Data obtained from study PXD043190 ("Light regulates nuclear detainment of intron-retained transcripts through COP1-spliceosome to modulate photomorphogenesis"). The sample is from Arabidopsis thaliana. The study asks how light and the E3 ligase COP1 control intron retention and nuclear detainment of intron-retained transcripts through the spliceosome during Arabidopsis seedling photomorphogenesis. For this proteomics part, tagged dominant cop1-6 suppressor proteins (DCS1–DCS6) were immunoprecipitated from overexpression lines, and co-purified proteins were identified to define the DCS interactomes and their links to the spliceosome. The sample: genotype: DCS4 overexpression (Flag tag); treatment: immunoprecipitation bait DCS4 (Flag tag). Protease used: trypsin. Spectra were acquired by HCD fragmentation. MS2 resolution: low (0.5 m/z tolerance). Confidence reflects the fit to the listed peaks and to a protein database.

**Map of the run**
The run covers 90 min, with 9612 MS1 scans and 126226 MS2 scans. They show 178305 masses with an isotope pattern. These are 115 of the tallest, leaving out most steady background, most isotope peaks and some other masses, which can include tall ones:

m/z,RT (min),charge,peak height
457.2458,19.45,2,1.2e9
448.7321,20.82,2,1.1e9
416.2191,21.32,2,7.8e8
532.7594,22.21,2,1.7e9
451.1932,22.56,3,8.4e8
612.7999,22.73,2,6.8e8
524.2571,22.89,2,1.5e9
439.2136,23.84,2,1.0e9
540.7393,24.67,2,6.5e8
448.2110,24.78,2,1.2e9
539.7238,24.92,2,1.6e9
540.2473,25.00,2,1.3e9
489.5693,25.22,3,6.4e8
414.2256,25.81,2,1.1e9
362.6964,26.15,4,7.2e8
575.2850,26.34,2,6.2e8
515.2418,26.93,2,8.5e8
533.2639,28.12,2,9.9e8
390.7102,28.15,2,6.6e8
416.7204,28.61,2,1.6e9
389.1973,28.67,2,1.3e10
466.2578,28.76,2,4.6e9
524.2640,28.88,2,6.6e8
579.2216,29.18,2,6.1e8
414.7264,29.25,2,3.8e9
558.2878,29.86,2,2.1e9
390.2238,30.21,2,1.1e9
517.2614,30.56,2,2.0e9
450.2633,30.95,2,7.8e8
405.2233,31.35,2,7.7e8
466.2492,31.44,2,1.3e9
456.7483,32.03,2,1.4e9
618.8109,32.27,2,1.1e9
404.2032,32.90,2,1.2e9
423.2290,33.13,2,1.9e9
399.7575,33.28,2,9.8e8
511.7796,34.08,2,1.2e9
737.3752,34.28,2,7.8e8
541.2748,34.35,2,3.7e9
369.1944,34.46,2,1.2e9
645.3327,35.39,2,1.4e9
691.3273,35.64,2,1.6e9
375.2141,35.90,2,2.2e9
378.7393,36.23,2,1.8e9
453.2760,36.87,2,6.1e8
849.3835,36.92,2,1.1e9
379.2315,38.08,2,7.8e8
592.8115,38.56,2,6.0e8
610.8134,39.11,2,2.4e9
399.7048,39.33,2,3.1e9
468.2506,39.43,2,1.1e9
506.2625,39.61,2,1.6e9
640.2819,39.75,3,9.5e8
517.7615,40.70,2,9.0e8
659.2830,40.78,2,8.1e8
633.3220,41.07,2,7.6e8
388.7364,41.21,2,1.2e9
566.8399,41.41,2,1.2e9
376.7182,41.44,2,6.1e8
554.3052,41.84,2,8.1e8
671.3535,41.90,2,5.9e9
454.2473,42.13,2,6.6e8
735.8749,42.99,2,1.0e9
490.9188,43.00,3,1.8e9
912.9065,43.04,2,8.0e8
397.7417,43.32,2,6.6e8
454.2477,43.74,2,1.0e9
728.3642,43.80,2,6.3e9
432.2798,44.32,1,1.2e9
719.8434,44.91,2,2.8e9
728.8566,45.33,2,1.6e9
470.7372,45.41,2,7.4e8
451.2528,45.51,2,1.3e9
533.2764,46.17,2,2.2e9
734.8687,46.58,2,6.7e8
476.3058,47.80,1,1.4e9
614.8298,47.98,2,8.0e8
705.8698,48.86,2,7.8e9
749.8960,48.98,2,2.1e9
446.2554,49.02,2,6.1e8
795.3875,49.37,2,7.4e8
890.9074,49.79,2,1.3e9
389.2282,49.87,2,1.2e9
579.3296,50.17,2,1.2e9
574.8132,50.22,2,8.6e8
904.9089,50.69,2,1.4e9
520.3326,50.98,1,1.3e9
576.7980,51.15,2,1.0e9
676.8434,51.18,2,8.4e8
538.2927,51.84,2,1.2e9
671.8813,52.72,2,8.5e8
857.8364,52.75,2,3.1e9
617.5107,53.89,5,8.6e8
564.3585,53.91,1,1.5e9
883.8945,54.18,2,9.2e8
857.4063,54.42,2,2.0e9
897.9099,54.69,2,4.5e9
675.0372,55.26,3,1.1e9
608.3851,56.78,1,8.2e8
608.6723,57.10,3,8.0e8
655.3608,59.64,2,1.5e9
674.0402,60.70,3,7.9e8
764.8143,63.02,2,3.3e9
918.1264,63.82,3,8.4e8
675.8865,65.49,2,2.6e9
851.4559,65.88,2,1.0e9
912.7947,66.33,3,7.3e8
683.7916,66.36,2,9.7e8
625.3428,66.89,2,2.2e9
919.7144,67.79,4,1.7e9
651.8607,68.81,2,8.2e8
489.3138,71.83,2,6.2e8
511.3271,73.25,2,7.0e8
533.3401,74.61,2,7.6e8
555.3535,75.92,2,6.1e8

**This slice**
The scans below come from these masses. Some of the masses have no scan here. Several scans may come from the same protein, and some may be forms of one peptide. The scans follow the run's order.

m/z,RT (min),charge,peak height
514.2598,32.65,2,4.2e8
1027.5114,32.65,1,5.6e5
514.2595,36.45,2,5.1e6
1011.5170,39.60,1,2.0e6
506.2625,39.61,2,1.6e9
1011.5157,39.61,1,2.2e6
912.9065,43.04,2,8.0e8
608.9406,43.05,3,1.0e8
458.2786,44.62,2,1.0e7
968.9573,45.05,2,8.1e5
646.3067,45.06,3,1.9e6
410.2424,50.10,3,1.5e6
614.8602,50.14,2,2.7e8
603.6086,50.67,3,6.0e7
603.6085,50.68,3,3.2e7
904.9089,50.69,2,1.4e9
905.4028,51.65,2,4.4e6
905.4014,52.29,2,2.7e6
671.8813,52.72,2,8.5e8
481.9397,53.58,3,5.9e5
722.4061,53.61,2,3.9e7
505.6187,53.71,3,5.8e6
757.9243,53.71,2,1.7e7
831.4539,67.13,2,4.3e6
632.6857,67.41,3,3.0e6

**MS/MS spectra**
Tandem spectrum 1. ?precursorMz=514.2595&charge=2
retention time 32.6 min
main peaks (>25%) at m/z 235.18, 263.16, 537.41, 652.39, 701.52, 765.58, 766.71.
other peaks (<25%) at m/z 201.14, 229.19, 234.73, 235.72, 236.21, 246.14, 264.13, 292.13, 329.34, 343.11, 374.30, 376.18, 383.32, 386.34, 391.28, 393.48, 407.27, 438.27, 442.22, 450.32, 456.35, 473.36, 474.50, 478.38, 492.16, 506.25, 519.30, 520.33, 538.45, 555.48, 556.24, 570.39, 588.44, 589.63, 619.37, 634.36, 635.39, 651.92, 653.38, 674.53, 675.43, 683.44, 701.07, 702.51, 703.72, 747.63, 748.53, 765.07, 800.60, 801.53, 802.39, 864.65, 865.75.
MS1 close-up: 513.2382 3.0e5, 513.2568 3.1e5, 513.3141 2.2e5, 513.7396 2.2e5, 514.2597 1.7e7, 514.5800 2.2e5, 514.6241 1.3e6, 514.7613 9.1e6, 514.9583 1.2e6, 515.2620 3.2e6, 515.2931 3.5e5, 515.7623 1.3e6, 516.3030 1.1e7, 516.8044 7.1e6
Match: YVIDSGM[+15.9949]VK [near certain]
From: ATP-dependent RNA helicase DEAH11, chloroplastic (At4g01020, P0CE10) (or a close relative)
Matched peaks: 229.19 -> y2-NH3 | 235.18 -> a2 | 263.16 -> b2 | 450.32 -> y4 | 473.36 -> b4-H2O | 474.50 -> b4-H2O 13C | 520.33 -> y5-NH3 | 537.41 -> y5 | 538.45 -> y5 13C | 652.39 -> y6 | 653.38 -> y6 13C | 747.63 -> y7-H2O | 765.58 -> y7 | 766.71 -> y7 13C | 864.65 -> y8 | 865.75 -> y8 13C

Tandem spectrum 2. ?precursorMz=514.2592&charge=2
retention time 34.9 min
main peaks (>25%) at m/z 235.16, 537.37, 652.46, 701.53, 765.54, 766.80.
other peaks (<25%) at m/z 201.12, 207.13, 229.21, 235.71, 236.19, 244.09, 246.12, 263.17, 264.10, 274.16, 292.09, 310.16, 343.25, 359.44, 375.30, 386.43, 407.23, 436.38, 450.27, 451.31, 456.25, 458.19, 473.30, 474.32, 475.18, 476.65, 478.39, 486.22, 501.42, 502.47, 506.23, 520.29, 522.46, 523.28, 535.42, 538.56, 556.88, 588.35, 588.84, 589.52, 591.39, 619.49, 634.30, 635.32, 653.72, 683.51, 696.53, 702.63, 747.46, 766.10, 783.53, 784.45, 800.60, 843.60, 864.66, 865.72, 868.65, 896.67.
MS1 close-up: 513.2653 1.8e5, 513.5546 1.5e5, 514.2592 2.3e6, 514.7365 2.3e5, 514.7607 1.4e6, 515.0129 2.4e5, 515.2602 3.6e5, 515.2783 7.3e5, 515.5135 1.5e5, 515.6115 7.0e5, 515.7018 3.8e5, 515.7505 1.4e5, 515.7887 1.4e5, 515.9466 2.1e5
The same precursor as scan 1, but 2 min later. Recurring here: scan 1's b2, y4, y5, y6, y7 and y8.
Match: YVIDSGM[+15.9949]VK [near certain]
From: ATP-dependent RNA helicase DEAH11, chloroplastic (At4g01020, P0CE10) (or a close relative)
Matched peaks: 235.16 -> a2 | 263.17 -> b2 | 375.30 -> y3-H2O | 450.27 -> y4 | 473.30 -> b4-H2O | 474.32 -> b4-H2O 13C | 537.37 -> y5 | 538.56 -> y5 13C | 634.30 -> y6-H2O | 652.46 -> y6 | 747.46 -> y7-H2O | 765.54 -> y7 | 864.66 -> y8 | 865.72 -> y8 13C

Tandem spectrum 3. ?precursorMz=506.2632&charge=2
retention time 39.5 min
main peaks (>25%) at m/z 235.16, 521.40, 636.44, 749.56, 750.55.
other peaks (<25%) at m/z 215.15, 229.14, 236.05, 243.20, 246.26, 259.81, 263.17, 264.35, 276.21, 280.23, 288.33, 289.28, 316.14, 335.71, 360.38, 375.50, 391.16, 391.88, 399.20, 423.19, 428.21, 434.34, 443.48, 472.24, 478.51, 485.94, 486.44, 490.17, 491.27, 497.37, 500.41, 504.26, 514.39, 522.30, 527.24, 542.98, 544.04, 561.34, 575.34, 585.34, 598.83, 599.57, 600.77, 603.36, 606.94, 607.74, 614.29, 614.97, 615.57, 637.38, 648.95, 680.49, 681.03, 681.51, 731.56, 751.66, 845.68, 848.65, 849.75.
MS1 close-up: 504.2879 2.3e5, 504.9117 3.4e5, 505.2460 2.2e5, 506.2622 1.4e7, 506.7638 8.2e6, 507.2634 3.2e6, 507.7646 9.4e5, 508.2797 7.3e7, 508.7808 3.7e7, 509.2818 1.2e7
Relative to scan 2, this peptide measures about 15.99 Da lighter. Shared peaks include scan 2's b2. Shifted by that mass: that scan's y4 to 434.34, y5 to 521.40, y6 to 636.44, y7 to 749.56, y8 to 848.65.
Match: YVIDSGMVK [near certain]
From: ATP-dependent RNA helicase DEAH11, chloroplastic (At4g01020, P0CE10) (or a close relative)
Matched peaks: 235.16 -> a2 | 246.26 -> y2 | 263.17 -> b2 | 434.34 -> y4 | 521.40 -> y5 | 522.30 -> y5 13C | 636.44 -> y6 | 731.56 -> y7-H2O | 749.56 -> y7 | 750.55 -> y7 13C | 848.65 -> y8 | 849.75 -> y8 13C

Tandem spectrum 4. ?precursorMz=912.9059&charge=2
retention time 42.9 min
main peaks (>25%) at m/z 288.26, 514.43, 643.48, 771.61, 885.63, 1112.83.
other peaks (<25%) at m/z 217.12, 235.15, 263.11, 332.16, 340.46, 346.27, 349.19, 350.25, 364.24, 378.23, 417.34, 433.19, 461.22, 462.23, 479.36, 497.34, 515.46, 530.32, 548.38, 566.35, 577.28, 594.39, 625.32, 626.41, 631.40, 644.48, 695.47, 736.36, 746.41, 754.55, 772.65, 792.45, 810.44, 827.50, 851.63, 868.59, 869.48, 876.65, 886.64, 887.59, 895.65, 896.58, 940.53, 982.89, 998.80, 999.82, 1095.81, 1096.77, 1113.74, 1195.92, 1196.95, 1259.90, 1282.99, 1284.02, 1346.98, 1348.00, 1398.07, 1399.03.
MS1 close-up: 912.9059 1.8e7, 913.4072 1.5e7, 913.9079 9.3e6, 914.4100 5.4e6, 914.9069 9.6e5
Match: TDFDSM[+15.9949]NLNQEPEIR [near certain]
From: ATP-dependent RNA helicase DEAH11, chloroplastic (At4g01020, P0CE10)
Matched peaks: 217.12 -> b2 | 288.26 -> y2 | 346.27 -> b3-H2O | 364.24 -> b3 | 417.34 -> y3 | 461.22 -> b4-H2O | 479.36 -> b4 | 497.34 -> y4-NH3 | 514.43 -> y4 | 515.46 -> y4 13C | 548.38 -> b5-H2O | 566.35 -> b5 | 643.48 -> y5 | 644.48 -> y5 13C | 695.47 -> b6-H2O | 754.55 -> y6-NH3 | 771.61 -> y6 | 772.65 -> y6 13C | 810.44 -> b7-NH3 | 827.50 -> b7 | 868.59 -> y7-NH3 | 869.48 -> y7-NH3 13C | 885.63 -> y7 | 886.64 -> y7 13C | 940.53 -> b8 | 998.80 -> y8 | 999.82 -> y8 13C | 1095.81 -> y9-NH3 | 1096.77 -> y9-NH3 13C | 1112.83 -> y9 | 1113.74 -> y9 13C | 1259.90 -> y10 | 1346.98 -> y11 | 1348.00 -> y11 13C

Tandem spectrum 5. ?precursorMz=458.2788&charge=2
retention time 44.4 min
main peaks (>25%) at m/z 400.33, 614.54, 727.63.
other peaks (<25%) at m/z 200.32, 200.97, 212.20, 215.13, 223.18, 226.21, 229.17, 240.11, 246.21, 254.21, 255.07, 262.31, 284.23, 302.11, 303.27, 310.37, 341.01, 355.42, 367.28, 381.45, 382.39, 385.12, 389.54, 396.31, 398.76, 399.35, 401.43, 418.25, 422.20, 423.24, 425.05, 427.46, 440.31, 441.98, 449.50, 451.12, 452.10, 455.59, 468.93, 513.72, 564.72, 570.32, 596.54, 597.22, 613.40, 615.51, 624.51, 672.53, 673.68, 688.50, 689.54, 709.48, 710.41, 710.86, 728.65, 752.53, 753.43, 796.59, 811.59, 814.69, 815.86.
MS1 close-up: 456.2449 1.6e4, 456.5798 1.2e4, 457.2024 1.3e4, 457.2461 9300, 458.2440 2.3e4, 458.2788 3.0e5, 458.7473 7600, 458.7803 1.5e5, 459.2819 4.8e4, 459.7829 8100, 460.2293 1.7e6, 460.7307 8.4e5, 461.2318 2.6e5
Match: TSLTIPGVK [near certain]
From: ATP-dependent RNA helicase DEAH11, chloroplastic (At4g01020, P0CE10) (or a close relative)
Matched peaks: 246.21 -> y2 | 284.23 -> b3-H2O | 303.27 -> y3 | 382.39 -> y4-H2O | 400.33 -> y4 | 401.43 -> y4 13C | 513.72 -> y5 | 614.54 -> y6 | 615.51 -> y6 13C | 727.63 -> y7 | 728.65 -> y7 13C | 796.59 -> y8-H2O | 814.69 -> y8 | 815.86 -> y8 13C

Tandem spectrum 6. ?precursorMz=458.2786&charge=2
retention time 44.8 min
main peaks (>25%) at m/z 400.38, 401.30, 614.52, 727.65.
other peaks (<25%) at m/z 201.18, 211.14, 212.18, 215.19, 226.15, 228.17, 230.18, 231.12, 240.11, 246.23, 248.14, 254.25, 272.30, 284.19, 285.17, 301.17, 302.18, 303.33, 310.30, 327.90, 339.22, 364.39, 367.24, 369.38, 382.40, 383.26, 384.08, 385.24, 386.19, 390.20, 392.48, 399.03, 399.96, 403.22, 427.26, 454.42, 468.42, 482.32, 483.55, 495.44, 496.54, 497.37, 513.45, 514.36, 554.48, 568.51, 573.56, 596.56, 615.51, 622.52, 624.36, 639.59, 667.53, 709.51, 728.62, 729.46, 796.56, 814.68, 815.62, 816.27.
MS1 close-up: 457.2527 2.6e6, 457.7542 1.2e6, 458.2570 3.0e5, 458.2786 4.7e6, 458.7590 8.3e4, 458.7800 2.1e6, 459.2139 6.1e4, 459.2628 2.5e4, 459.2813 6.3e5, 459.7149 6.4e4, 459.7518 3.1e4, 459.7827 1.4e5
The same precursor as scan 5 and at about the same time. The peaks in common include scan 5's y2, y3, y4, y5, y6, y7 and y8.
Match: TSLTIPGVK [near certain]
From: ATP-dependent RNA helicase DEAH11, chloroplastic (At4g01020, P0CE10) (or a close relative)
Matched peaks: 246.23 -> y2 | 284.19 -> b3-H2O | 303.33 -> y3 | 382.40 -> y4-H2O | 385.24 -> b4-H2O | 386.19 -> b4-H2O 13C | 400.38 -> y4 | 401.30 -> y4 13C | 495.44 -> y5-H2O | 513.45 -> y5 | 514.36 -> y5 13C | 614.52 -> y6 | 615.51 -> y6 13C | 709.51 -> y7-H2O | 727.65 -> y7 | 728.62 -> y7 13C | 796.56 -> y8-H2O | 814.68 -> y8 | 815.62 -> y8 13C

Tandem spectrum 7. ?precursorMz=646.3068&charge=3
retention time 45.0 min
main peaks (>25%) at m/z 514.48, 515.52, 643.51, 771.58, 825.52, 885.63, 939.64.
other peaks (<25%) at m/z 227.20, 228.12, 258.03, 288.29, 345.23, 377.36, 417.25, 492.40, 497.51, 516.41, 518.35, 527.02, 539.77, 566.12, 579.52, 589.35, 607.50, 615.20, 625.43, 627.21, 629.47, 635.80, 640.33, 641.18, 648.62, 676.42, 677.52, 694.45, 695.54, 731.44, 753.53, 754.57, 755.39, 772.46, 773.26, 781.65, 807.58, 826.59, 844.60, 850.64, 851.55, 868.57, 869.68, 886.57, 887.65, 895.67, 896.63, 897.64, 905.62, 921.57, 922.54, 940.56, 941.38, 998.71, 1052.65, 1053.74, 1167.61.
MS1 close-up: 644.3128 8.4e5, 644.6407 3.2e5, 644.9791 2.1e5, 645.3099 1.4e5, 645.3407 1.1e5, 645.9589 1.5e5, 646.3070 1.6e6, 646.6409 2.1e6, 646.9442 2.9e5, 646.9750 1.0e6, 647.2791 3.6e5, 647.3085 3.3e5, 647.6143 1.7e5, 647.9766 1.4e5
Against scan 4, this peptide measures about 112.10 Da heavier. The peaks in common include scan 4's y2, y4, y5, y6, y7 and y8. Moved by the same mass: scan 4's b7 to 939.64 (b8 here), b8 to 1052.65 (b9 here).
Match: KTDFDSMNLNQEPEIR [near certain]
From: ATP-dependent RNA helicase DEAH11, chloroplastic (At4g01020, P0CE10)
Matched peaks: 258.03 -> y4(2+) | 288.29 -> y2 | 492.40 -> b4 | 497.51 -> y4-NH3 | 514.48 -> y4 | 515.52 -> y4 13C | 527.02 -> b9(2+) | 607.50 -> b5 | 643.51 -> y5 | 676.42 -> b6-H2O | 694.45 -> b6 | 753.53 -> y6-H2O | 754.57 -> y6-NH3 | 755.39 -> y6-NH3 13C | 771.58 -> y6 | 772.46 -> y6 13C | 807.58 -> b7-H2O | 825.52 -> b7 | 826.59 -> b7 13C | 868.57 -> y7-NH3 | 869.68 -> y7-NH3 13C | 885.63 -> y7 | 886.57 -> y7 13C | 921.57 -> b8-H2O | 922.54 -> b8-NH3 | 939.64 -> b8 | 940.56 -> b8 13C | 998.71 -> y8 | 1052.65 -> b9 | 1053.74 -> b9 13C

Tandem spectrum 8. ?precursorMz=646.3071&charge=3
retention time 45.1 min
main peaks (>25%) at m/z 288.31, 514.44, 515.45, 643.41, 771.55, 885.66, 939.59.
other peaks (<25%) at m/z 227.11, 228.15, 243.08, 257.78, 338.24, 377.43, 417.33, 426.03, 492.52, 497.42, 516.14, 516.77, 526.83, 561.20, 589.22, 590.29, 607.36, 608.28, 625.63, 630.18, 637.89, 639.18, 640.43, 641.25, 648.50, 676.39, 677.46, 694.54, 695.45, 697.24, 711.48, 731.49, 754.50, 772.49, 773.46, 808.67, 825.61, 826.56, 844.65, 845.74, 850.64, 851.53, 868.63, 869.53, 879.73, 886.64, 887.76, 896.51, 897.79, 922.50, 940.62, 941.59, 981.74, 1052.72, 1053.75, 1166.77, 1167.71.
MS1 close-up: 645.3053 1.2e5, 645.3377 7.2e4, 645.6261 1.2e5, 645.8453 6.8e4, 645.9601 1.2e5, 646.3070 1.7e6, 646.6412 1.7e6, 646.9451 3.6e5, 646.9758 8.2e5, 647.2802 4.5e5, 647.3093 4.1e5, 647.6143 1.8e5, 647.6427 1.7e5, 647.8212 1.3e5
Same precursor as scan 7 and at about the same time. Recurring here: scan 7's b9, b9(2+), y2, y4, y4(2+), y5, y6 and y7.
Match: KTDFDSMNLNQEPEIR [near certain]
From: ATP-dependent RNA helicase DEAH11, chloroplastic (At4g01020, P0CE10)
Matched peaks: 257.78 -> y4(2+) | 288.31 -> y2 | 417.33 -> y3 | 492.52 -> b4 | 497.42 -> y4-NH3 | 514.44 -> y4 | 515.45 -> y4 13C | 526.83 -> b9(2+) | 607.36 -> b5 | 608.28 -> b5 13C | 625.63 -> y5-H2O | 640.43 -> p-H2O(3+) | 643.41 -> y5 | 676.39 -> b6-H2O | 694.54 -> b6 | 695.45 -> b6 13C | 754.50 -> y6-NH3 | 771.55 -> y6 | 772.49 -> y6 13C | 825.61 -> b7 or b14(2+) | 845.74 -> y14-H2O(2+) | 868.63 -> y7-NH3 | 869.53 -> y7-NH3 13C | 885.66 -> y7 | 886.64 -> y7 13C | 939.59 -> b8 | 940.62 -> b8 13C | 1052.72 -> b9 | 1053.75 -> b9 13C | 1166.77 -> b10

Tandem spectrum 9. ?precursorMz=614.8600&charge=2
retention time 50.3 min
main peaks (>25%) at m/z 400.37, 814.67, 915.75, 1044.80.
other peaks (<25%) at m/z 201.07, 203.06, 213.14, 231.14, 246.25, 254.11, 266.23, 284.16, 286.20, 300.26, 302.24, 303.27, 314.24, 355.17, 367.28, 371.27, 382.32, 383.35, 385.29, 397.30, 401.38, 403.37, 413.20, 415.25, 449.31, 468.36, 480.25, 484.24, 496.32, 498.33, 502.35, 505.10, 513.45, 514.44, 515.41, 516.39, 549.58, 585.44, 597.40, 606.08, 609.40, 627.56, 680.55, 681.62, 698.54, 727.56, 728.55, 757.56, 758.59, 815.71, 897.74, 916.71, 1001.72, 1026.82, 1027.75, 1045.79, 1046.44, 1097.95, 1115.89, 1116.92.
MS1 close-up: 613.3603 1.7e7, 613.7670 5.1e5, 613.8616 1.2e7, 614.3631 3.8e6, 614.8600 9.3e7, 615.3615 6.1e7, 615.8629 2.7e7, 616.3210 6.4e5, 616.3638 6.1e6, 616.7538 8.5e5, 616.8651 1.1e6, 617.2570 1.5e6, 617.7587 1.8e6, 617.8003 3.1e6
Against scan 5, the neutral mass is about 313.16 Da heavier. Recurring here: scan 5's y2, y4, y5, y7 and y8.
Match: IAETSLTIPGVK [near certain]
From: ATP-dependent RNA helicase DEAH11, chloroplastic (At4g01020, P0CE10) (or a close relative)
Matched peaks: 246.25 -> y2 | 314.24 -> b3 | 382.32 -> y4-H2O | 383.35 -> y4-NH3 | 397.30 -> b4-H2O | 400.37 -> y4 | 401.38 -> y4 13C | 415.25 -> b4 | 484.24 -> b5-H2O | 496.32 -> y5-NH3 | 502.35 -> b5 | 513.45 -> y5 | 698.54 -> b7-H2O | 727.56 -> y7 | 814.67 -> y8 | 815.71 -> y8 13C | 897.74 -> y9-H2O | 915.75 -> y9 | 916.71 -> y9 13C | 1026.82 -> y10-H2O | 1044.80 -> y10 | 1045.79 -> y10 13C | 1115.89 -> y11 | 1116.92 -> y11 13C

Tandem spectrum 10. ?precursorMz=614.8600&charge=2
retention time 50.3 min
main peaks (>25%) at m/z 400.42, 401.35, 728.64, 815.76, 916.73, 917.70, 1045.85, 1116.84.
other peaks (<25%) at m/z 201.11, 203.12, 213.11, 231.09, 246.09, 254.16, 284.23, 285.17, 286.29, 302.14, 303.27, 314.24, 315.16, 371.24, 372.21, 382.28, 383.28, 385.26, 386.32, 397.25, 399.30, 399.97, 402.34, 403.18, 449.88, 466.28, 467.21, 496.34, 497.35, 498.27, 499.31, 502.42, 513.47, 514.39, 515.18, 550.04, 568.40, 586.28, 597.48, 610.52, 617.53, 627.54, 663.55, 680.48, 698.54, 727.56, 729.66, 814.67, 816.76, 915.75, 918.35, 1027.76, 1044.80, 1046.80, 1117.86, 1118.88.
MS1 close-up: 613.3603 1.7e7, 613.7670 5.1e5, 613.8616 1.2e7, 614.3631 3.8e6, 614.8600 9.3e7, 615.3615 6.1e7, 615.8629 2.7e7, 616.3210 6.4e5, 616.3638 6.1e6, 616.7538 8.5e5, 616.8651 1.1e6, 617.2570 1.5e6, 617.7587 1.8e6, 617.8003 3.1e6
The same precursor as scan 9 and at about the same time. Recurring here: scan 9's b3, b5, y4, y5, y7, y8, y9 and y10.
Match: IAETSLTIPGVK [near certain]
From: ATP-dependent RNA helicase DEAH11, chloroplastic (At4g01020, P0CE10) (or a close relative)
Matched peaks: 314.24 -> b3 | 382.28 -> y4-H2O | 383.28 -> y4-NH3 | 397.25 -> b4-H2O | 400.42 -> y4 | 502.42 -> b5 | 513.47 -> y5 | 698.54 -> b7-H2O | 727.56 -> y7 | 814.67 -> y8 | 915.75 -> y9 | 1027.76 -> y10-NH3 | 1044.80 -> y10

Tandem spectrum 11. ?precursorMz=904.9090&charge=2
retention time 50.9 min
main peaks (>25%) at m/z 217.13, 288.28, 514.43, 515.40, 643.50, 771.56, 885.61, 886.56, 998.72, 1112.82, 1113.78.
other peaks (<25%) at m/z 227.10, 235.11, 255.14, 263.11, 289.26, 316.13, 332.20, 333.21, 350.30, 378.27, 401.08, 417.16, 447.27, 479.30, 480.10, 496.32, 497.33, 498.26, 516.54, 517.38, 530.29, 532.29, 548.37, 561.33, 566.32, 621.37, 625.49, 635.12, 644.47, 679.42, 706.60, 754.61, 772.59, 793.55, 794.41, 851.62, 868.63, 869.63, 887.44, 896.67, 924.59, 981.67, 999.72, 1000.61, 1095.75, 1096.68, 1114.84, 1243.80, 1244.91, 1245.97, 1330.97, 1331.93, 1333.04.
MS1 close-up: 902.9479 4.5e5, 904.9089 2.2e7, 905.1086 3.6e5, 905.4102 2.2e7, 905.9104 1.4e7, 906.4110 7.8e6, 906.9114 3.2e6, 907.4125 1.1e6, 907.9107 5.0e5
Against scan 4, the neutral mass is about 15.99 Da lighter. The peaks in common include that scan's b5, y2, y4, y5, y6, y7, y8 and y9. Shifted by that mass: that scan's b8 to 924.59, y10 to 1243.80, y11 to 1330.97.
Match: TDFDSMNLNQEPEIR [near certain]
From: ATP-dependent RNA helicase DEAH11, chloroplastic (At4g01020, P0CE10)
Matched peaks: 217.13 -> b2 | 288.28 -> y2 | 479.30 -> b4 | 497.33 -> y4-NH3 | 514.43 -> y4 | 515.40 -> y4 13C | 548.37 -> b5-H2O | 566.32 -> b5 | 625.49 -> y5-H2O | 643.50 -> y5 | 679.42 -> b6-H2O | 754.61 -> y6-NH3 | 771.56 -> y6 | 772.59 -> y6 13C | 793.55 -> b7-H2O | 868.63 -> y7-NH3 | 869.63 -> y7-NH3 13C | 885.61 -> y7 | 886.56 -> y7 13C | 924.59 -> b8 | 981.67 -> y8-NH3 | 998.72 -> y8 | 999.72 -> y8 13C | 1095.75 -> y9-NH3 | 1096.68 -> y9-NH3 13C | 1112.82 -> y9 | 1113.78 -> y9 13C | 1243.80 -> y10 | 1330.97 -> y11 | 1331.93 -> y11 13C

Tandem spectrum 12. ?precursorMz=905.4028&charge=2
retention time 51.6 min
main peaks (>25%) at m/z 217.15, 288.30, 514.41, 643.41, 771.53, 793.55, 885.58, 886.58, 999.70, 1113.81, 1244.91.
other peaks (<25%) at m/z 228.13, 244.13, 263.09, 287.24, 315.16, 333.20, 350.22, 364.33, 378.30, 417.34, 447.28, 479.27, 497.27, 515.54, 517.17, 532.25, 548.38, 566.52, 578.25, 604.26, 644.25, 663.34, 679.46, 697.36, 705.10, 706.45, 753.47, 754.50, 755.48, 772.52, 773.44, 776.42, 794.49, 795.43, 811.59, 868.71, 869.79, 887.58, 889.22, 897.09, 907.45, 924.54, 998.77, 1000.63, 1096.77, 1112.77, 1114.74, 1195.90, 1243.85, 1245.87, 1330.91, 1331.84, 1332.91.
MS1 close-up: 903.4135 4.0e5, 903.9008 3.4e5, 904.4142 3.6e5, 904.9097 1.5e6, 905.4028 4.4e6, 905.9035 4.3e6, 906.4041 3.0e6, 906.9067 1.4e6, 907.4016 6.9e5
Against scan 11, this peptide measures about 0.99 Da heavier. Recurring here: scan 11's b2, b4, b5, b8, y2, y4, y5 and y6.
Match: TDFDSMNLN[+0.9840]QEPEIR [very likely]; alternatively TDFDSMNLNQ[+0.9840]EPEIR [long shot]
Same sequence; the site is what is uncertain.
From: ATP-dependent RNA helicase DEAH11, chloroplastic (At4g01020, P0CE10)
Matched peaks (top candidate): 217.15 -> b2 | 288.30 -> y2 | 364.33 -> b3 | 417.34 -> y3 | 479.27 -> b4 | 497.27 -> y4-NH3 | 514.41 -> y4 | 515.54 -> y4 13C | 548.38 -> b5-H2O | 566.52 -> b5 | 643.41 -> y5 | 644.25 -> y5 13C | 679.46 -> b6-H2O | 697.36 -> b6 | 753.47 -> y6-H2O | 754.50 -> y6-NH3 | 771.53 -> y6 | 772.52 -> y6 13C | 793.55 -> b7-H2O | 794.49 -> b7-H2O 13C | 811.59 -> b7 | 886.58 -> y7 | 887.58 -> y7 13C | 907.45 -> b8-NH3 | 924.54 -> b8 | 999.70 -> y8 | 1000.63 -> y8 13C | 1113.81 -> y9 | 1114.74 -> y9 13C | 1244.91 -> y10 | 1245.87 -> y10 13C | 1331.84 -> y11 | 1332.91 -> y11 13C

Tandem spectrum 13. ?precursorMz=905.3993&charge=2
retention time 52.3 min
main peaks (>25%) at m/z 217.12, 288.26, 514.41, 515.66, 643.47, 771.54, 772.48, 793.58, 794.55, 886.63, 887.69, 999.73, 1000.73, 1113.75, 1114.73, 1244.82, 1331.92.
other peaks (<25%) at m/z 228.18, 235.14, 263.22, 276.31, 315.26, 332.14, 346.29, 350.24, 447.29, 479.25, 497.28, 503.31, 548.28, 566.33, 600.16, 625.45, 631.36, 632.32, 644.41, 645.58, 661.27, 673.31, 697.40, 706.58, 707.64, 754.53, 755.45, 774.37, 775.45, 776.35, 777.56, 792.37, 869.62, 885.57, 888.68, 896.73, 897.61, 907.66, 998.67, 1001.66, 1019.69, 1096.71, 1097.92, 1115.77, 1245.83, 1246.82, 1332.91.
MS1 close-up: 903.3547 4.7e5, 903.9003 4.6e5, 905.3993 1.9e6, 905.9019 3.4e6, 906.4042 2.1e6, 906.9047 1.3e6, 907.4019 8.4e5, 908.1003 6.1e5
The same precursor as scan 12. Shared peaks include that scan's y4, y5, y6, y7, y8, y9, y10 and y11.
Match: TDFDSMNLN[+0.9840]QEPEIR [likely]; alternatively TDFDSMNLNQ[+0.9840]EPEIR [long shot]
Same sequence; the site is what is uncertain.
From: ATP-dependent RNA helicase DEAH11, chloroplastic (At4g01020, P0CE10)
Matched peaks (top candidate): 217.12 -> b2 | 288.26 -> y2 | 346.29 -> b3-H2O | 479.25 -> b4 | 514.41 -> y4 | 548.28 -> b5-H2O | 566.33 -> b5 | 625.45 -> y5-H2O | 643.47 -> y5 | 644.41 -> y5 13C | 697.40 -> b6 | 754.53 -> y6-NH3 | 755.45 -> y6-NH3 13C | 771.54 -> y6 | 772.48 -> y6 13C | 793.58 -> b7-H2O | 794.55 -> b7-H2O 13C | 869.62 -> y7-NH3 | 886.63 -> y7 | 896.73 -> p-H2O(2+) | 999.73 -> y8 | 1000.73 -> y8 13C | 1096.71 -> y9-NH3 | 1113.75 -> y9 | 1114.73 -> y9 13C | 1244.82 -> y10 | 1245.83 -> y10 13C | 1331.92 -> y11 | 1332.91 -> y11 13C

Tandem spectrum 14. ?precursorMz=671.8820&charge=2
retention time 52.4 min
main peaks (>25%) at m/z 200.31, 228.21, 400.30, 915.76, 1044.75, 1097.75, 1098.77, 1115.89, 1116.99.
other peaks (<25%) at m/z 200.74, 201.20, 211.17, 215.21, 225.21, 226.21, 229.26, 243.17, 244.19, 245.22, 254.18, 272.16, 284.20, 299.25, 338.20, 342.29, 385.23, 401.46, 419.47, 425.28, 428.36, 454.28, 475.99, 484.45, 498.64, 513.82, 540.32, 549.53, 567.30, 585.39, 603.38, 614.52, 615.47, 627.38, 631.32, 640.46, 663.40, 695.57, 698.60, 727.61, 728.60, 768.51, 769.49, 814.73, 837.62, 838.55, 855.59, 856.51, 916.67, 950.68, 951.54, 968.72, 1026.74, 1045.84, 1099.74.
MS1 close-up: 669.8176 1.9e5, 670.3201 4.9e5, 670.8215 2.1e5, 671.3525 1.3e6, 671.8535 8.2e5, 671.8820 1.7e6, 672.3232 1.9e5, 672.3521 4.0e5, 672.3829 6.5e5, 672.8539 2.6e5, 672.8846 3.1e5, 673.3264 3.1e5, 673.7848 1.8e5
Compared with scan 9, the neutral mass is about 114.04 Da heavier. Recurring here: that scan's y4, y7, y8, y9, y10 and y11. Moved by the same mass: that scan's b3 to 428.36 (b4 here).
Match: NIAETSLTIPGVK [near certain]
From: ATP-dependent RNA helicase DEAH11, chloroplastic (At4g01020, P0CE10) (or a close relative)
Matched peaks: 200.31 -> a2 | 211.17 -> b2-NH3 | 228.21 -> b2 | 299.25 -> b3 | 400.30 -> y4 | 401.46 -> y4 13C | 428.36 -> b4 | 614.52 -> y6 | 615.47 -> y6 13C | 727.61 -> y7 | 728.60 -> y7 13C | 814.73 -> y8 | 915.76 -> y9 | 916.67 -> y9 13C | 1026.74 -> y10-H2O | 1044.75 -> y10 | 1045.84 -> y10 13C | 1097.75 -> b11 | 1115.89 -> y11 | 1116.99 -> y11 13C

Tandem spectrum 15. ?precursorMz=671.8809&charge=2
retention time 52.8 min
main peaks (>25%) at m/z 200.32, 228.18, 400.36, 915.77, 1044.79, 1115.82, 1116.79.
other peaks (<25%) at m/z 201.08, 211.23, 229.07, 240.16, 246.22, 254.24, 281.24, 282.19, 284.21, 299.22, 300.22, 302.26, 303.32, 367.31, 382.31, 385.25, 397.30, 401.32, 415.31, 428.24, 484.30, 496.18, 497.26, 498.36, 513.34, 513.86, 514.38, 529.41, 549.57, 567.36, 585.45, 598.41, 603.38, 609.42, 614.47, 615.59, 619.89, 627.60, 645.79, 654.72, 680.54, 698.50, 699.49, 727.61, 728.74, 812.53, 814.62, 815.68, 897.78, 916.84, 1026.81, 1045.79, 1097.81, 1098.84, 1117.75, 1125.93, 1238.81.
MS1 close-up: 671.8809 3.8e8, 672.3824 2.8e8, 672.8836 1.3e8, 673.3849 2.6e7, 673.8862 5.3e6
Same precursor as scan 14 and at about the same time. Shared peaks include scan 14's b4, y4, y6, y7, y8, y9, y10 and y11.
Match: NIAETSLTIPGVK [near certain]
From: ATP-dependent RNA helicase DEAH11, chloroplastic (At4g01020, P0CE10) (or a close relative)
Matched peaks: 200.32 -> a2 | 211.23 -> b2-NH3 | 228.18 -> b2 | 246.22 -> y2 | 281.24 -> b3-H2O | 282.19 -> b3-NH3 | 299.22 -> b3 | 382.31 -> y4-H2O | 400.36 -> y4 | 401.32 -> y4 13C | 428.24 -> b4 | 513.34 -> y5 | 529.41 -> b5 | 598.41 -> b6-H2O | 614.47 -> y6 | 615.59 -> y6 13C | 727.61 -> y7 | 728.74 -> y7 13C | 812.53 -> b8-H2O | 814.62 -> y8 | 815.68 -> y8 13C | 915.77 -> y9 | 916.84 -> y9 13C | 1026.81 -> y10-H2O | 1044.79 -> y10 | 1045.79 -> y10 13C | 1115.82 -> y11 | 1116.79 -> y11 13C

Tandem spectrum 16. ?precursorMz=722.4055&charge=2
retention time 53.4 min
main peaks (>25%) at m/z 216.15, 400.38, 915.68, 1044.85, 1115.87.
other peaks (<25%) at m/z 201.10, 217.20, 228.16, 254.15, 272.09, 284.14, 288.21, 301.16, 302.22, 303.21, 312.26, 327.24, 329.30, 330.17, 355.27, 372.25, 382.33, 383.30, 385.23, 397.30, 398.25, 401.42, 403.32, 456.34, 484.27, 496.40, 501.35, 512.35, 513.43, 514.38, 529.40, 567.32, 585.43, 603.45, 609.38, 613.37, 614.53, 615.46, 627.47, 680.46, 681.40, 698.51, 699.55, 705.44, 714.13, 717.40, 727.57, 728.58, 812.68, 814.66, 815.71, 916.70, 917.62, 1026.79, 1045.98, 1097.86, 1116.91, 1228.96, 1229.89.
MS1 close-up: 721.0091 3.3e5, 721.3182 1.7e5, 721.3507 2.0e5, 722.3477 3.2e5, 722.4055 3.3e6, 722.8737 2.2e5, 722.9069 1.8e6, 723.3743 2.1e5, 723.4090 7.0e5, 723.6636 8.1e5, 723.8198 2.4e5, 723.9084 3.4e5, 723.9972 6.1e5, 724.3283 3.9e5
Against scan 14, the neutral mass is about 101.05 Da heavier. The peaks in common include scan 14's y6, y7, y8, y9, y10 and y11. Moved by the same mass: that scan's b2 to 329.30 (b3 here), b4 to 529.40 (b5 here).
Match: TNIAETSLTIPGVK [near certain]
From: ATP-dependent RNA helicase DEAH11, chloroplastic (At4g01020, P0CE10) (or a close relative)
Matched peaks: 216.15 -> b2 | 312.26 -> b3-NH3 | 329.30 -> b3 | 383.30 -> b4-NH3 | 400.38 -> y4 or b4 | 496.40 -> y5-NH3 | 501.35 -> a5 | 512.35 -> b5-NH3 | 513.43 -> y5 | 514.38 -> y5 13C | 529.40 -> b5 | 613.37 -> b6-NH3 | 614.53 -> y6 | 717.40 -> b7 | 727.57 -> y7 | 728.58 -> y7 13C | 814.66 -> y8 | 815.71 -> y8 13C | 915.68 -> y9 | 916.70 -> y9 13C | 1044.85 -> y10 | 1045.98 -> y10 13C | 1115.87 -> y11 | 1116.91 -> y11 13C | 1228.96 -> y12 | 1229.89 -> y12 13C

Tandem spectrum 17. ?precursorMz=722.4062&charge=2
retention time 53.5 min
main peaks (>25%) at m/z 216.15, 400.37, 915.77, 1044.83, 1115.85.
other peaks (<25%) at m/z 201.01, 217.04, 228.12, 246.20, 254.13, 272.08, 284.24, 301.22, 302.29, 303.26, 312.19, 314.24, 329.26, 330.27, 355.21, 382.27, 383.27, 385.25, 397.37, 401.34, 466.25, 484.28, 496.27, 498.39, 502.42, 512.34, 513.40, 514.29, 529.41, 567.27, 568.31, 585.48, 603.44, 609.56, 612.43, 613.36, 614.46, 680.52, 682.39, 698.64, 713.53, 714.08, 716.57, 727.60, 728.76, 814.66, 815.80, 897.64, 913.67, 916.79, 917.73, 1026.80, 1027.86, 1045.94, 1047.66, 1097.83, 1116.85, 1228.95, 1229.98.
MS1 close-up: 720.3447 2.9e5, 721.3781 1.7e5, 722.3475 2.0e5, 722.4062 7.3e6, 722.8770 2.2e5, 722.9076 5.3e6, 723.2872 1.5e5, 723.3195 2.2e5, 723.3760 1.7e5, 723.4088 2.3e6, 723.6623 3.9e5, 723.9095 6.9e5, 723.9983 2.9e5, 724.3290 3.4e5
The same precursor as scan 16 and at about the same time. The peaks in common include that scan's b5, y5, y6, y7, y8, y9, y11 and y12.
Match: TNIAETSLTIPGVK [near certain]
From: ATP-dependent RNA helicase DEAH11, chloroplastic (At4g01020, P0CE10) (or a close relative)
Matched peaks: 216.15 -> b2 | 246.20 -> y2 | 301.22 -> a3 | 303.26 -> y3 | 312.19 -> b3-NH3 | 329.26 -> b3 | 400.37 -> y4 or b4 | 512.34 -> b5-NH3 | 513.40 -> y5 | 529.41 -> b5 | 612.43 -> b6-H2O | 614.46 -> y6 | 727.60 -> y7 | 728.76 -> y7 13C | 814.66 -> y8 | 815.80 -> y8 13C | 897.64 -> y9-H2O | 913.67 -> b9-H2O | 915.77 -> y9 | 916.79 -> y9 13C | 1044.83 -> y10 or b10 | 1097.83 -> y11-H2O | 1115.85 -> y11 | 1116.85 -> y11 13C | 1228.95 -> y12 | 1229.98 -> y12 13C

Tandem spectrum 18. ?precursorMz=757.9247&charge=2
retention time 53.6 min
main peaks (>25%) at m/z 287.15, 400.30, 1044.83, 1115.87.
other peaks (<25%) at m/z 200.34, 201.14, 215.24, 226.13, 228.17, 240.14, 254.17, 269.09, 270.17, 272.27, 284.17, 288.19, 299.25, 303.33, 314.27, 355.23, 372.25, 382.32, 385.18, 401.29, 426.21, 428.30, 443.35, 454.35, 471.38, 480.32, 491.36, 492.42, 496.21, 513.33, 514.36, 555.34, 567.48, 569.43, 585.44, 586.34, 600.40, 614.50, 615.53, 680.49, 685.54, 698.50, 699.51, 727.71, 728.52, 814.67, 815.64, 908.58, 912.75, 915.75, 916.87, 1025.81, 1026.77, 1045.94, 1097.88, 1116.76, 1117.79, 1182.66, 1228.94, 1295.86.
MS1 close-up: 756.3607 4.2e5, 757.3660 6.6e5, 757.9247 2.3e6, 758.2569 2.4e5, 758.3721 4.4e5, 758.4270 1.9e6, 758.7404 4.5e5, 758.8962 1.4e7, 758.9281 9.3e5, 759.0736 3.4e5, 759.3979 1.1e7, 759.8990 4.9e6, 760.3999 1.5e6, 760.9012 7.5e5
Compared with scan 17, this peptide measures about 71.04 Da heavier. Recurring here: that scan's y3, y5, y6, y7, y8, y9, y11 and y12. Shifted by that mass: that scan's b2 to 287.15 (b3 here), b5 to 600.40 (b6 here).
Match: ATNIAETSLTIPGVK [near certain]
From: ATP-dependent RNA helicase DEAH11, chloroplastic (At4g01020, P0CE10) (or a close relative)
Matched peaks: 269.09 -> b3-H2O | 287.15 -> b3 | 303.33 -> y3 | 372.25 -> a4 | 400.30 -> b4 or y4 | 443.35 -> a5 | 454.35 -> b5-NH3 | 471.38 -> b5 | 513.33 -> y5 | 600.40 -> b6 | 614.50 -> y6 | 727.71 -> y7 | 728.52 -> y7 13C | 814.67 -> y8 | 815.64 -> y8 13C | 915.75 -> y9 | 916.87 -> y9 13C | 1044.83 -> y10 | 1045.94 -> y10 13C | 1115.87 -> y11 | 1116.76 -> y11 13C | 1228.94 -> y12

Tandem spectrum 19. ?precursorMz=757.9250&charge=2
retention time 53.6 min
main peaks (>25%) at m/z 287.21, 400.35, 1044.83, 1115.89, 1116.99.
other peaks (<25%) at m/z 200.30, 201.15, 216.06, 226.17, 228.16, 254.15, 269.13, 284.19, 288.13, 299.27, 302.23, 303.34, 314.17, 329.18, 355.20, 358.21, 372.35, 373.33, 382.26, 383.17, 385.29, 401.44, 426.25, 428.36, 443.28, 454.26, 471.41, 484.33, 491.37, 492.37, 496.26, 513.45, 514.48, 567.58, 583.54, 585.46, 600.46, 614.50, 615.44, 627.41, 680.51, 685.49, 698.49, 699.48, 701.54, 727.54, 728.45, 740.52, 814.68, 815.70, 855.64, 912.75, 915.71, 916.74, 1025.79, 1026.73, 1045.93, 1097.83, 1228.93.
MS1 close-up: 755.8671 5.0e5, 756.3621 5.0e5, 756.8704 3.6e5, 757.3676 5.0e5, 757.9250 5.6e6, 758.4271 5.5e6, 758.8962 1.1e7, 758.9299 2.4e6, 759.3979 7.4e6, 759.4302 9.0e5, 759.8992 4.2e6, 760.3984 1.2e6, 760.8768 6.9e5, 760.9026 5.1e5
Same precursor as scan 18 and at about the same time. Recurring here: scan 18's y5, y6, y7, y8, y9, y10, y11 and y12.
Match: ATNIAETSLTIPGVK [near certain]
From: ATP-dependent RNA helicase DEAH11, chloroplastic (At4g01020, P0CE10) (or a close relative)
Matched peaks: 269.13 -> b3-H2O | 287.21 -> b3 | 303.34 -> y3 | 372.35 -> a4 | 400.35 -> y4 or b4 | 454.26 -> b5-NH3 | 471.41 -> b5 | 513.45 -> y5 | 583.54 -> b6-NH3 | 600.46 -> b6 | 614.50 -> y6 | 615.44 -> y6 13C | 701.54 -> b7 | 727.54 -> y7 | 728.45 -> y7 13C | 814.68 -> y8 | 815.70 -> y8 13C | 915.71 -> y9 | 916.74 -> y9 13C | 1044.83 -> y10 | 1045.93 -> y10 13C | 1115.89 -> y11 | 1116.99 -> y11 13C | 1228.93 -> y12

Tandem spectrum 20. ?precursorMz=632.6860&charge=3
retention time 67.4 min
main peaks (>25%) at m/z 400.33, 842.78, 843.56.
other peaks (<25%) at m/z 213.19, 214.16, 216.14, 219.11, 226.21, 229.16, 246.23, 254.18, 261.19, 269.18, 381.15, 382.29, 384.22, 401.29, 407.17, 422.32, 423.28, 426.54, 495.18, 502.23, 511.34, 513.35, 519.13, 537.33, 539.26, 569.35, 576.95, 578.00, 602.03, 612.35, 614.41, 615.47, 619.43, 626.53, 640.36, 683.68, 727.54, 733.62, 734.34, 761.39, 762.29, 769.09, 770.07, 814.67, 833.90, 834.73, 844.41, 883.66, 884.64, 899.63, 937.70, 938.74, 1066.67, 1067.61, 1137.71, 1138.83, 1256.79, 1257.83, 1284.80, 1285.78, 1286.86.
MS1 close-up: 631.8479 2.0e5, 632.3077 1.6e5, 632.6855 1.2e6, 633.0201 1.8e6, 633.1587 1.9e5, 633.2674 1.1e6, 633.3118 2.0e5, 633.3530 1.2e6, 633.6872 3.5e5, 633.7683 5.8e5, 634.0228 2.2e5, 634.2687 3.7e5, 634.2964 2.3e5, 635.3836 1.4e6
Relative to scan 19, the neutral mass is about 381.20 Da heavier. The peaks in common include scan 19's y5, y6, y7 and y8.
Match: VIFATNIAETSLTIPGVK with a sodium ion in place of a proton (+21.982 Da); the site is not settled [very likely]
From: ATP-dependent RNA helicase DEAH11, chloroplastic (At4g01020, P0CE10) (or a close relative)
Matched peaks: 213.19 -> b2 | 229.16 -> y2-NH3 | 246.23 -> y2 | 382.29 -> y4-H2O | 400.33 -> y4 | 401.29 -> y4 13C | 513.35 -> y5 | 569.35 -> y11(2+) | 614.41 -> y6 | 727.54 -> y7 | 733.62 -> y14(2+) | 769.09 -> y15(2+) | 814.67 -> y8 | 833.90 -> y16-NH3(2+) or y16-H2O(2+) | 842.78 -> y16(2+) | 1066.67 -> y10 | 1137.71 -> y11 | 1138.83 -> y11 13C

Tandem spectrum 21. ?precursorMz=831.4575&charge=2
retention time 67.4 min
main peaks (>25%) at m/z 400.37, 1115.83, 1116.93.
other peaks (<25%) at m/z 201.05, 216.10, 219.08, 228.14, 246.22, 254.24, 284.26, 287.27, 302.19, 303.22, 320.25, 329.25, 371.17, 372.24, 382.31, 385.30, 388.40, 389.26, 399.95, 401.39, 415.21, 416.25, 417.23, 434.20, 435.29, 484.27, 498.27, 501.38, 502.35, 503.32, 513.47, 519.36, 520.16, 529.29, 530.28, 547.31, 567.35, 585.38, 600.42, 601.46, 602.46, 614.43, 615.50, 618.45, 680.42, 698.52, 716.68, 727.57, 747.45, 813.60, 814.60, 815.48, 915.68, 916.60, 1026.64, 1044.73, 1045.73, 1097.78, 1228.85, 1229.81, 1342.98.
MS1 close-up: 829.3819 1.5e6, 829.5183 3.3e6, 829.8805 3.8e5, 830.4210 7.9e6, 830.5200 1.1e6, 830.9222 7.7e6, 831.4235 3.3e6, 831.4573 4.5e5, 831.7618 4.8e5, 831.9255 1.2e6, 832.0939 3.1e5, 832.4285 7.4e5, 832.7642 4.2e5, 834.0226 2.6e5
Against scan 19, this peptide measures about 147.07 Da heavier. Shared peaks include that scan's y5, y6, y7, y8, y9, y10, y11 and y12. Shifted by that mass: scan 19's b3 to 434.20 (b4 here), b5 to 618.45 (b6 here), b6 to 747.45 (b7 here).
Match: FATNIAETSLTIPGVK [near certain]
From: ATP-dependent RNA helicase DEAH11, chloroplastic (At4g01020, P0CE10) (or a close relative)
Matched peaks: 219.08 -> b2 | 246.22 -> y2 | 302.19 -> b3-H2O | 320.25 -> b3 | 382.31 -> y4-H2O | 400.37 -> y4 | 401.39 -> y4 13C | 416.25 -> b4-H2O | 434.20 -> b4 | 513.47 -> y5 | 519.36 -> a5 | 529.29 -> b5-H2O | 530.28 -> b5-NH3 | 547.31 -> b5 | 600.42 -> b6-H2O | 614.43 -> y6 | 618.45 -> b6 | 727.57 -> y7 | 747.45 -> b7 | 814.60 -> y8 | 815.48 -> y8 13C | 915.68 -> y9 | 916.60 -> y9 13C | 1026.64 -> y10-H2O | 1044.73 -> y10 | 1045.73 -> y10 13C | 1097.78 -> y11-H2O | 1115.83 -> y11 | 1116.93 -> y11 13C | 1228.85 -> y12 | 1229.81 -> y12 13C

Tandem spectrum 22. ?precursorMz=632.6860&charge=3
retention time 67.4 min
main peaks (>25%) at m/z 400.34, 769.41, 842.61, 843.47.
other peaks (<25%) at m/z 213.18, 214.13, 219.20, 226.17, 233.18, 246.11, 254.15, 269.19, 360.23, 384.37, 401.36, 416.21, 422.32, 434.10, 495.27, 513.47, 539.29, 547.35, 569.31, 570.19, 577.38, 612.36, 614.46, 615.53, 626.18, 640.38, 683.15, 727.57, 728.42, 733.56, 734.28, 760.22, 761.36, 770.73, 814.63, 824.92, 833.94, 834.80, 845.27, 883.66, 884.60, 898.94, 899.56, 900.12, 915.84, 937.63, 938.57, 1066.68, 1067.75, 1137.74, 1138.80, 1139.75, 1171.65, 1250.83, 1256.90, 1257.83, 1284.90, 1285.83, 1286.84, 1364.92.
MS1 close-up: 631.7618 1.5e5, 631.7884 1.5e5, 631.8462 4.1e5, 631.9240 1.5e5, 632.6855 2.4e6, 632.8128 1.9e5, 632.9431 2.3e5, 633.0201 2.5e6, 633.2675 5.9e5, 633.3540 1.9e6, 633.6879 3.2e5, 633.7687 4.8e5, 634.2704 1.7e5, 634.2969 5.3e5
Same precursor as scan 20 and at about the same time. Recurring here: scan 20's y7, y8, y10, y11, y11(2+), y14(2+), y15(2+) and y16(2+).
Match: VIFATNIAETSLTIPGVK with a sodium ion in place of a proton (+21.982 Da) (unlocalised) [very likely]
From: ATP-dependent RNA helicase DEAH11, chloroplastic (At4g01020, P0CE10) (or a close relative)
Matched peaks: 213.18 -> b2 | 360.23 -> b3 | 400.34 -> y4 | 401.36 -> y4 13C | 513.47 -> y5 | 569.31 -> y11(2+) | 614.46 -> y6 | 683.15 -> y13(2+) | 727.57 -> y7 | 728.42 -> y7 13C | 733.56 -> y14(2+) | 769.41 -> y15(2+) | 814.63 -> y8 | 833.94 -> y16-NH3(2+) or y16-H2O(2+) | 842.61 -> y16(2+) | 1066.68 -> y10 | 1067.75 -> y10 13C | 1137.74 -> y11 | 1138.80 -> y11 13C | 1250.83 -> y12 | 1364.92 -> y13

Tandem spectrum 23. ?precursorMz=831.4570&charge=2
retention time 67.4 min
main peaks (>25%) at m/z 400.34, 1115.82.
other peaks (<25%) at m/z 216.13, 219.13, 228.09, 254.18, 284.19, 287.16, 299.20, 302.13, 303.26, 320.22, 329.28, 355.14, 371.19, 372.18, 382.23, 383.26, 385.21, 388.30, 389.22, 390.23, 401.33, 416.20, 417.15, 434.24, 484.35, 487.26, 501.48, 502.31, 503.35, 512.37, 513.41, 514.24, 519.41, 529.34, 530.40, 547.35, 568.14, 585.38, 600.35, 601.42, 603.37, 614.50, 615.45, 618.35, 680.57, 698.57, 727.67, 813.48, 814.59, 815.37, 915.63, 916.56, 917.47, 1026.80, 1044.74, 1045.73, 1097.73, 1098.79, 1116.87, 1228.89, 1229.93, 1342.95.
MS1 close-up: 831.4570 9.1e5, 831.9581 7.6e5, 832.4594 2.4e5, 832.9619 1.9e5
Same precursor as scan 21 and at about the same time. Shared peaks include that scan's y5, y6, y7, y8, y9, y10, y11 and y12.
Match: FATNIAETSLTIPGVK [near certain]
From: ATP-dependent RNA helicase DEAH11, chloroplastic (At4g01020, P0CE10) (or a close relative)
Matched peaks: 219.13 -> b2 | 302.13 -> b3-H2O | 320.22 -> b3 | 382.23 -> y4-H2O | 383.26 -> y4-NH3 | 400.34 -> y4 | 401.33 -> y4 13C | 416.20 -> b4-H2O | 434.24 -> b4 | 513.41 -> y5 | 519.41 -> a5 | 529.34 -> b5-H2O | 530.40 -> b5-NH3 | 547.35 -> b5 | 600.35 -> b6-H2O | 601.42 -> b6-NH3 | 614.50 -> y6 | 618.35 -> b6 | 727.67 -> y7 | 814.59 -> y8 | 915.63 -> y9 | 916.56 -> y9 13C | 1044.74 -> y10 | 1045.73 -> y10 13C | 1097.73 -> y11-H2O | 1098.79 -> y11-H2O 13C | 1115.82 -> y11 | 1116.87 -> y11 13C | 1228.89 -> y12

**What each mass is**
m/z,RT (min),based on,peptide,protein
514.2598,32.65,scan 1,YVIDSGM[+15.9949]VK,At4g01020 (or a close relative)
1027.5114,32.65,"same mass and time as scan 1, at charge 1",YVIDSGM[+15.9949]VK,At4g01020 (or a close relative)
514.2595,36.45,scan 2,YVIDSGM[+15.9949]VK,At4g01020 (or a close relative)
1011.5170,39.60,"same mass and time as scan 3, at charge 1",YVIDSGMVK,At4g01020 (or a close relative)
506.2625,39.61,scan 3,YVIDSGMVK,At4g01020 (or a close relative)
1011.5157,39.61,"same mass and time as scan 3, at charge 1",YVIDSGMVK,At4g01020 (or a close relative)
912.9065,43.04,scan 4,TDFDSM[+15.9949]NLNQEPEIR,At4g01020
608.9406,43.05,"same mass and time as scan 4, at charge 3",TDFDSM[+15.9949]NLNQEPEIR,At4g01020
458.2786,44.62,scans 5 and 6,TSLTIPGVK,At4g01020 (or a close relative)
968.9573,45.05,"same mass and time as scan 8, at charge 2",KTDFDSMNLNQEPEIR,At4g01020
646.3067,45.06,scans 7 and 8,KTDFDSMNLNQEPEIR,At4g01020
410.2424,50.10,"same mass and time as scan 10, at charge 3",IAETSLTIPGVK,At4g01020 (or a close relative)
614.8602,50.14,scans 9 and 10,IAETSLTIPGVK,At4g01020 (or a close relative)
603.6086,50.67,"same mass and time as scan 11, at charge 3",TDFDSMNLNQEPEIR,At4g01020
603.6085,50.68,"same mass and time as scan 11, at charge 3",TDFDSMNLNQEPEIR,At4g01020
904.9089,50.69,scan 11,TDFDSMNLNQEPEIR,At4g01020
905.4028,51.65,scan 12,TDFDSMNLN[+0.9840]QEPEIR (site uncertain),At4g01020
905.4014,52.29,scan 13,TDFDSMNLN[+0.9840]QEPEIR (site uncertain),At4g01020
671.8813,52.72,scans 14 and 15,NIAETSLTIPGVK,At4g01020 (or a close relative)
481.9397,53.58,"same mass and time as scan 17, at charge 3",TNIAETSLTIPGVK,At4g01020 (or a close relative)
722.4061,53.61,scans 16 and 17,TNIAETSLTIPGVK,At4g01020 (or a close relative)
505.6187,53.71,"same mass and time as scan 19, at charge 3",ATNIAETSLTIPGVK,At4g01020 (or a close relative)
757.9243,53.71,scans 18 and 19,ATNIAETSLTIPGVK,At4g01020 (or a close relative)
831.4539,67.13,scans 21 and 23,FATNIAETSLTIPGVK,At4g01020 (or a close relative)
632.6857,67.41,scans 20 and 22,VIFATNIAETSLTIPGVK + a sodium ion in place of a proton (+21.982 Da) (site open),At4g01020 (or a close relative)

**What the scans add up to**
- Scans 1, 2, 3, 4, 5, 6, 7, 8, 9, 10, 11, 12, 13, 14, 15, 16, 17, 18, 19, 20, 21, 22 and 23: 10 peptides of ATP-dependent RNA helicase DEAH11, chloroplastic (At4g01020, P0CE10). These scans cover residues 573-599 and 643-658 of its 1787 residues. 8 of the peptides could also come from a close relative.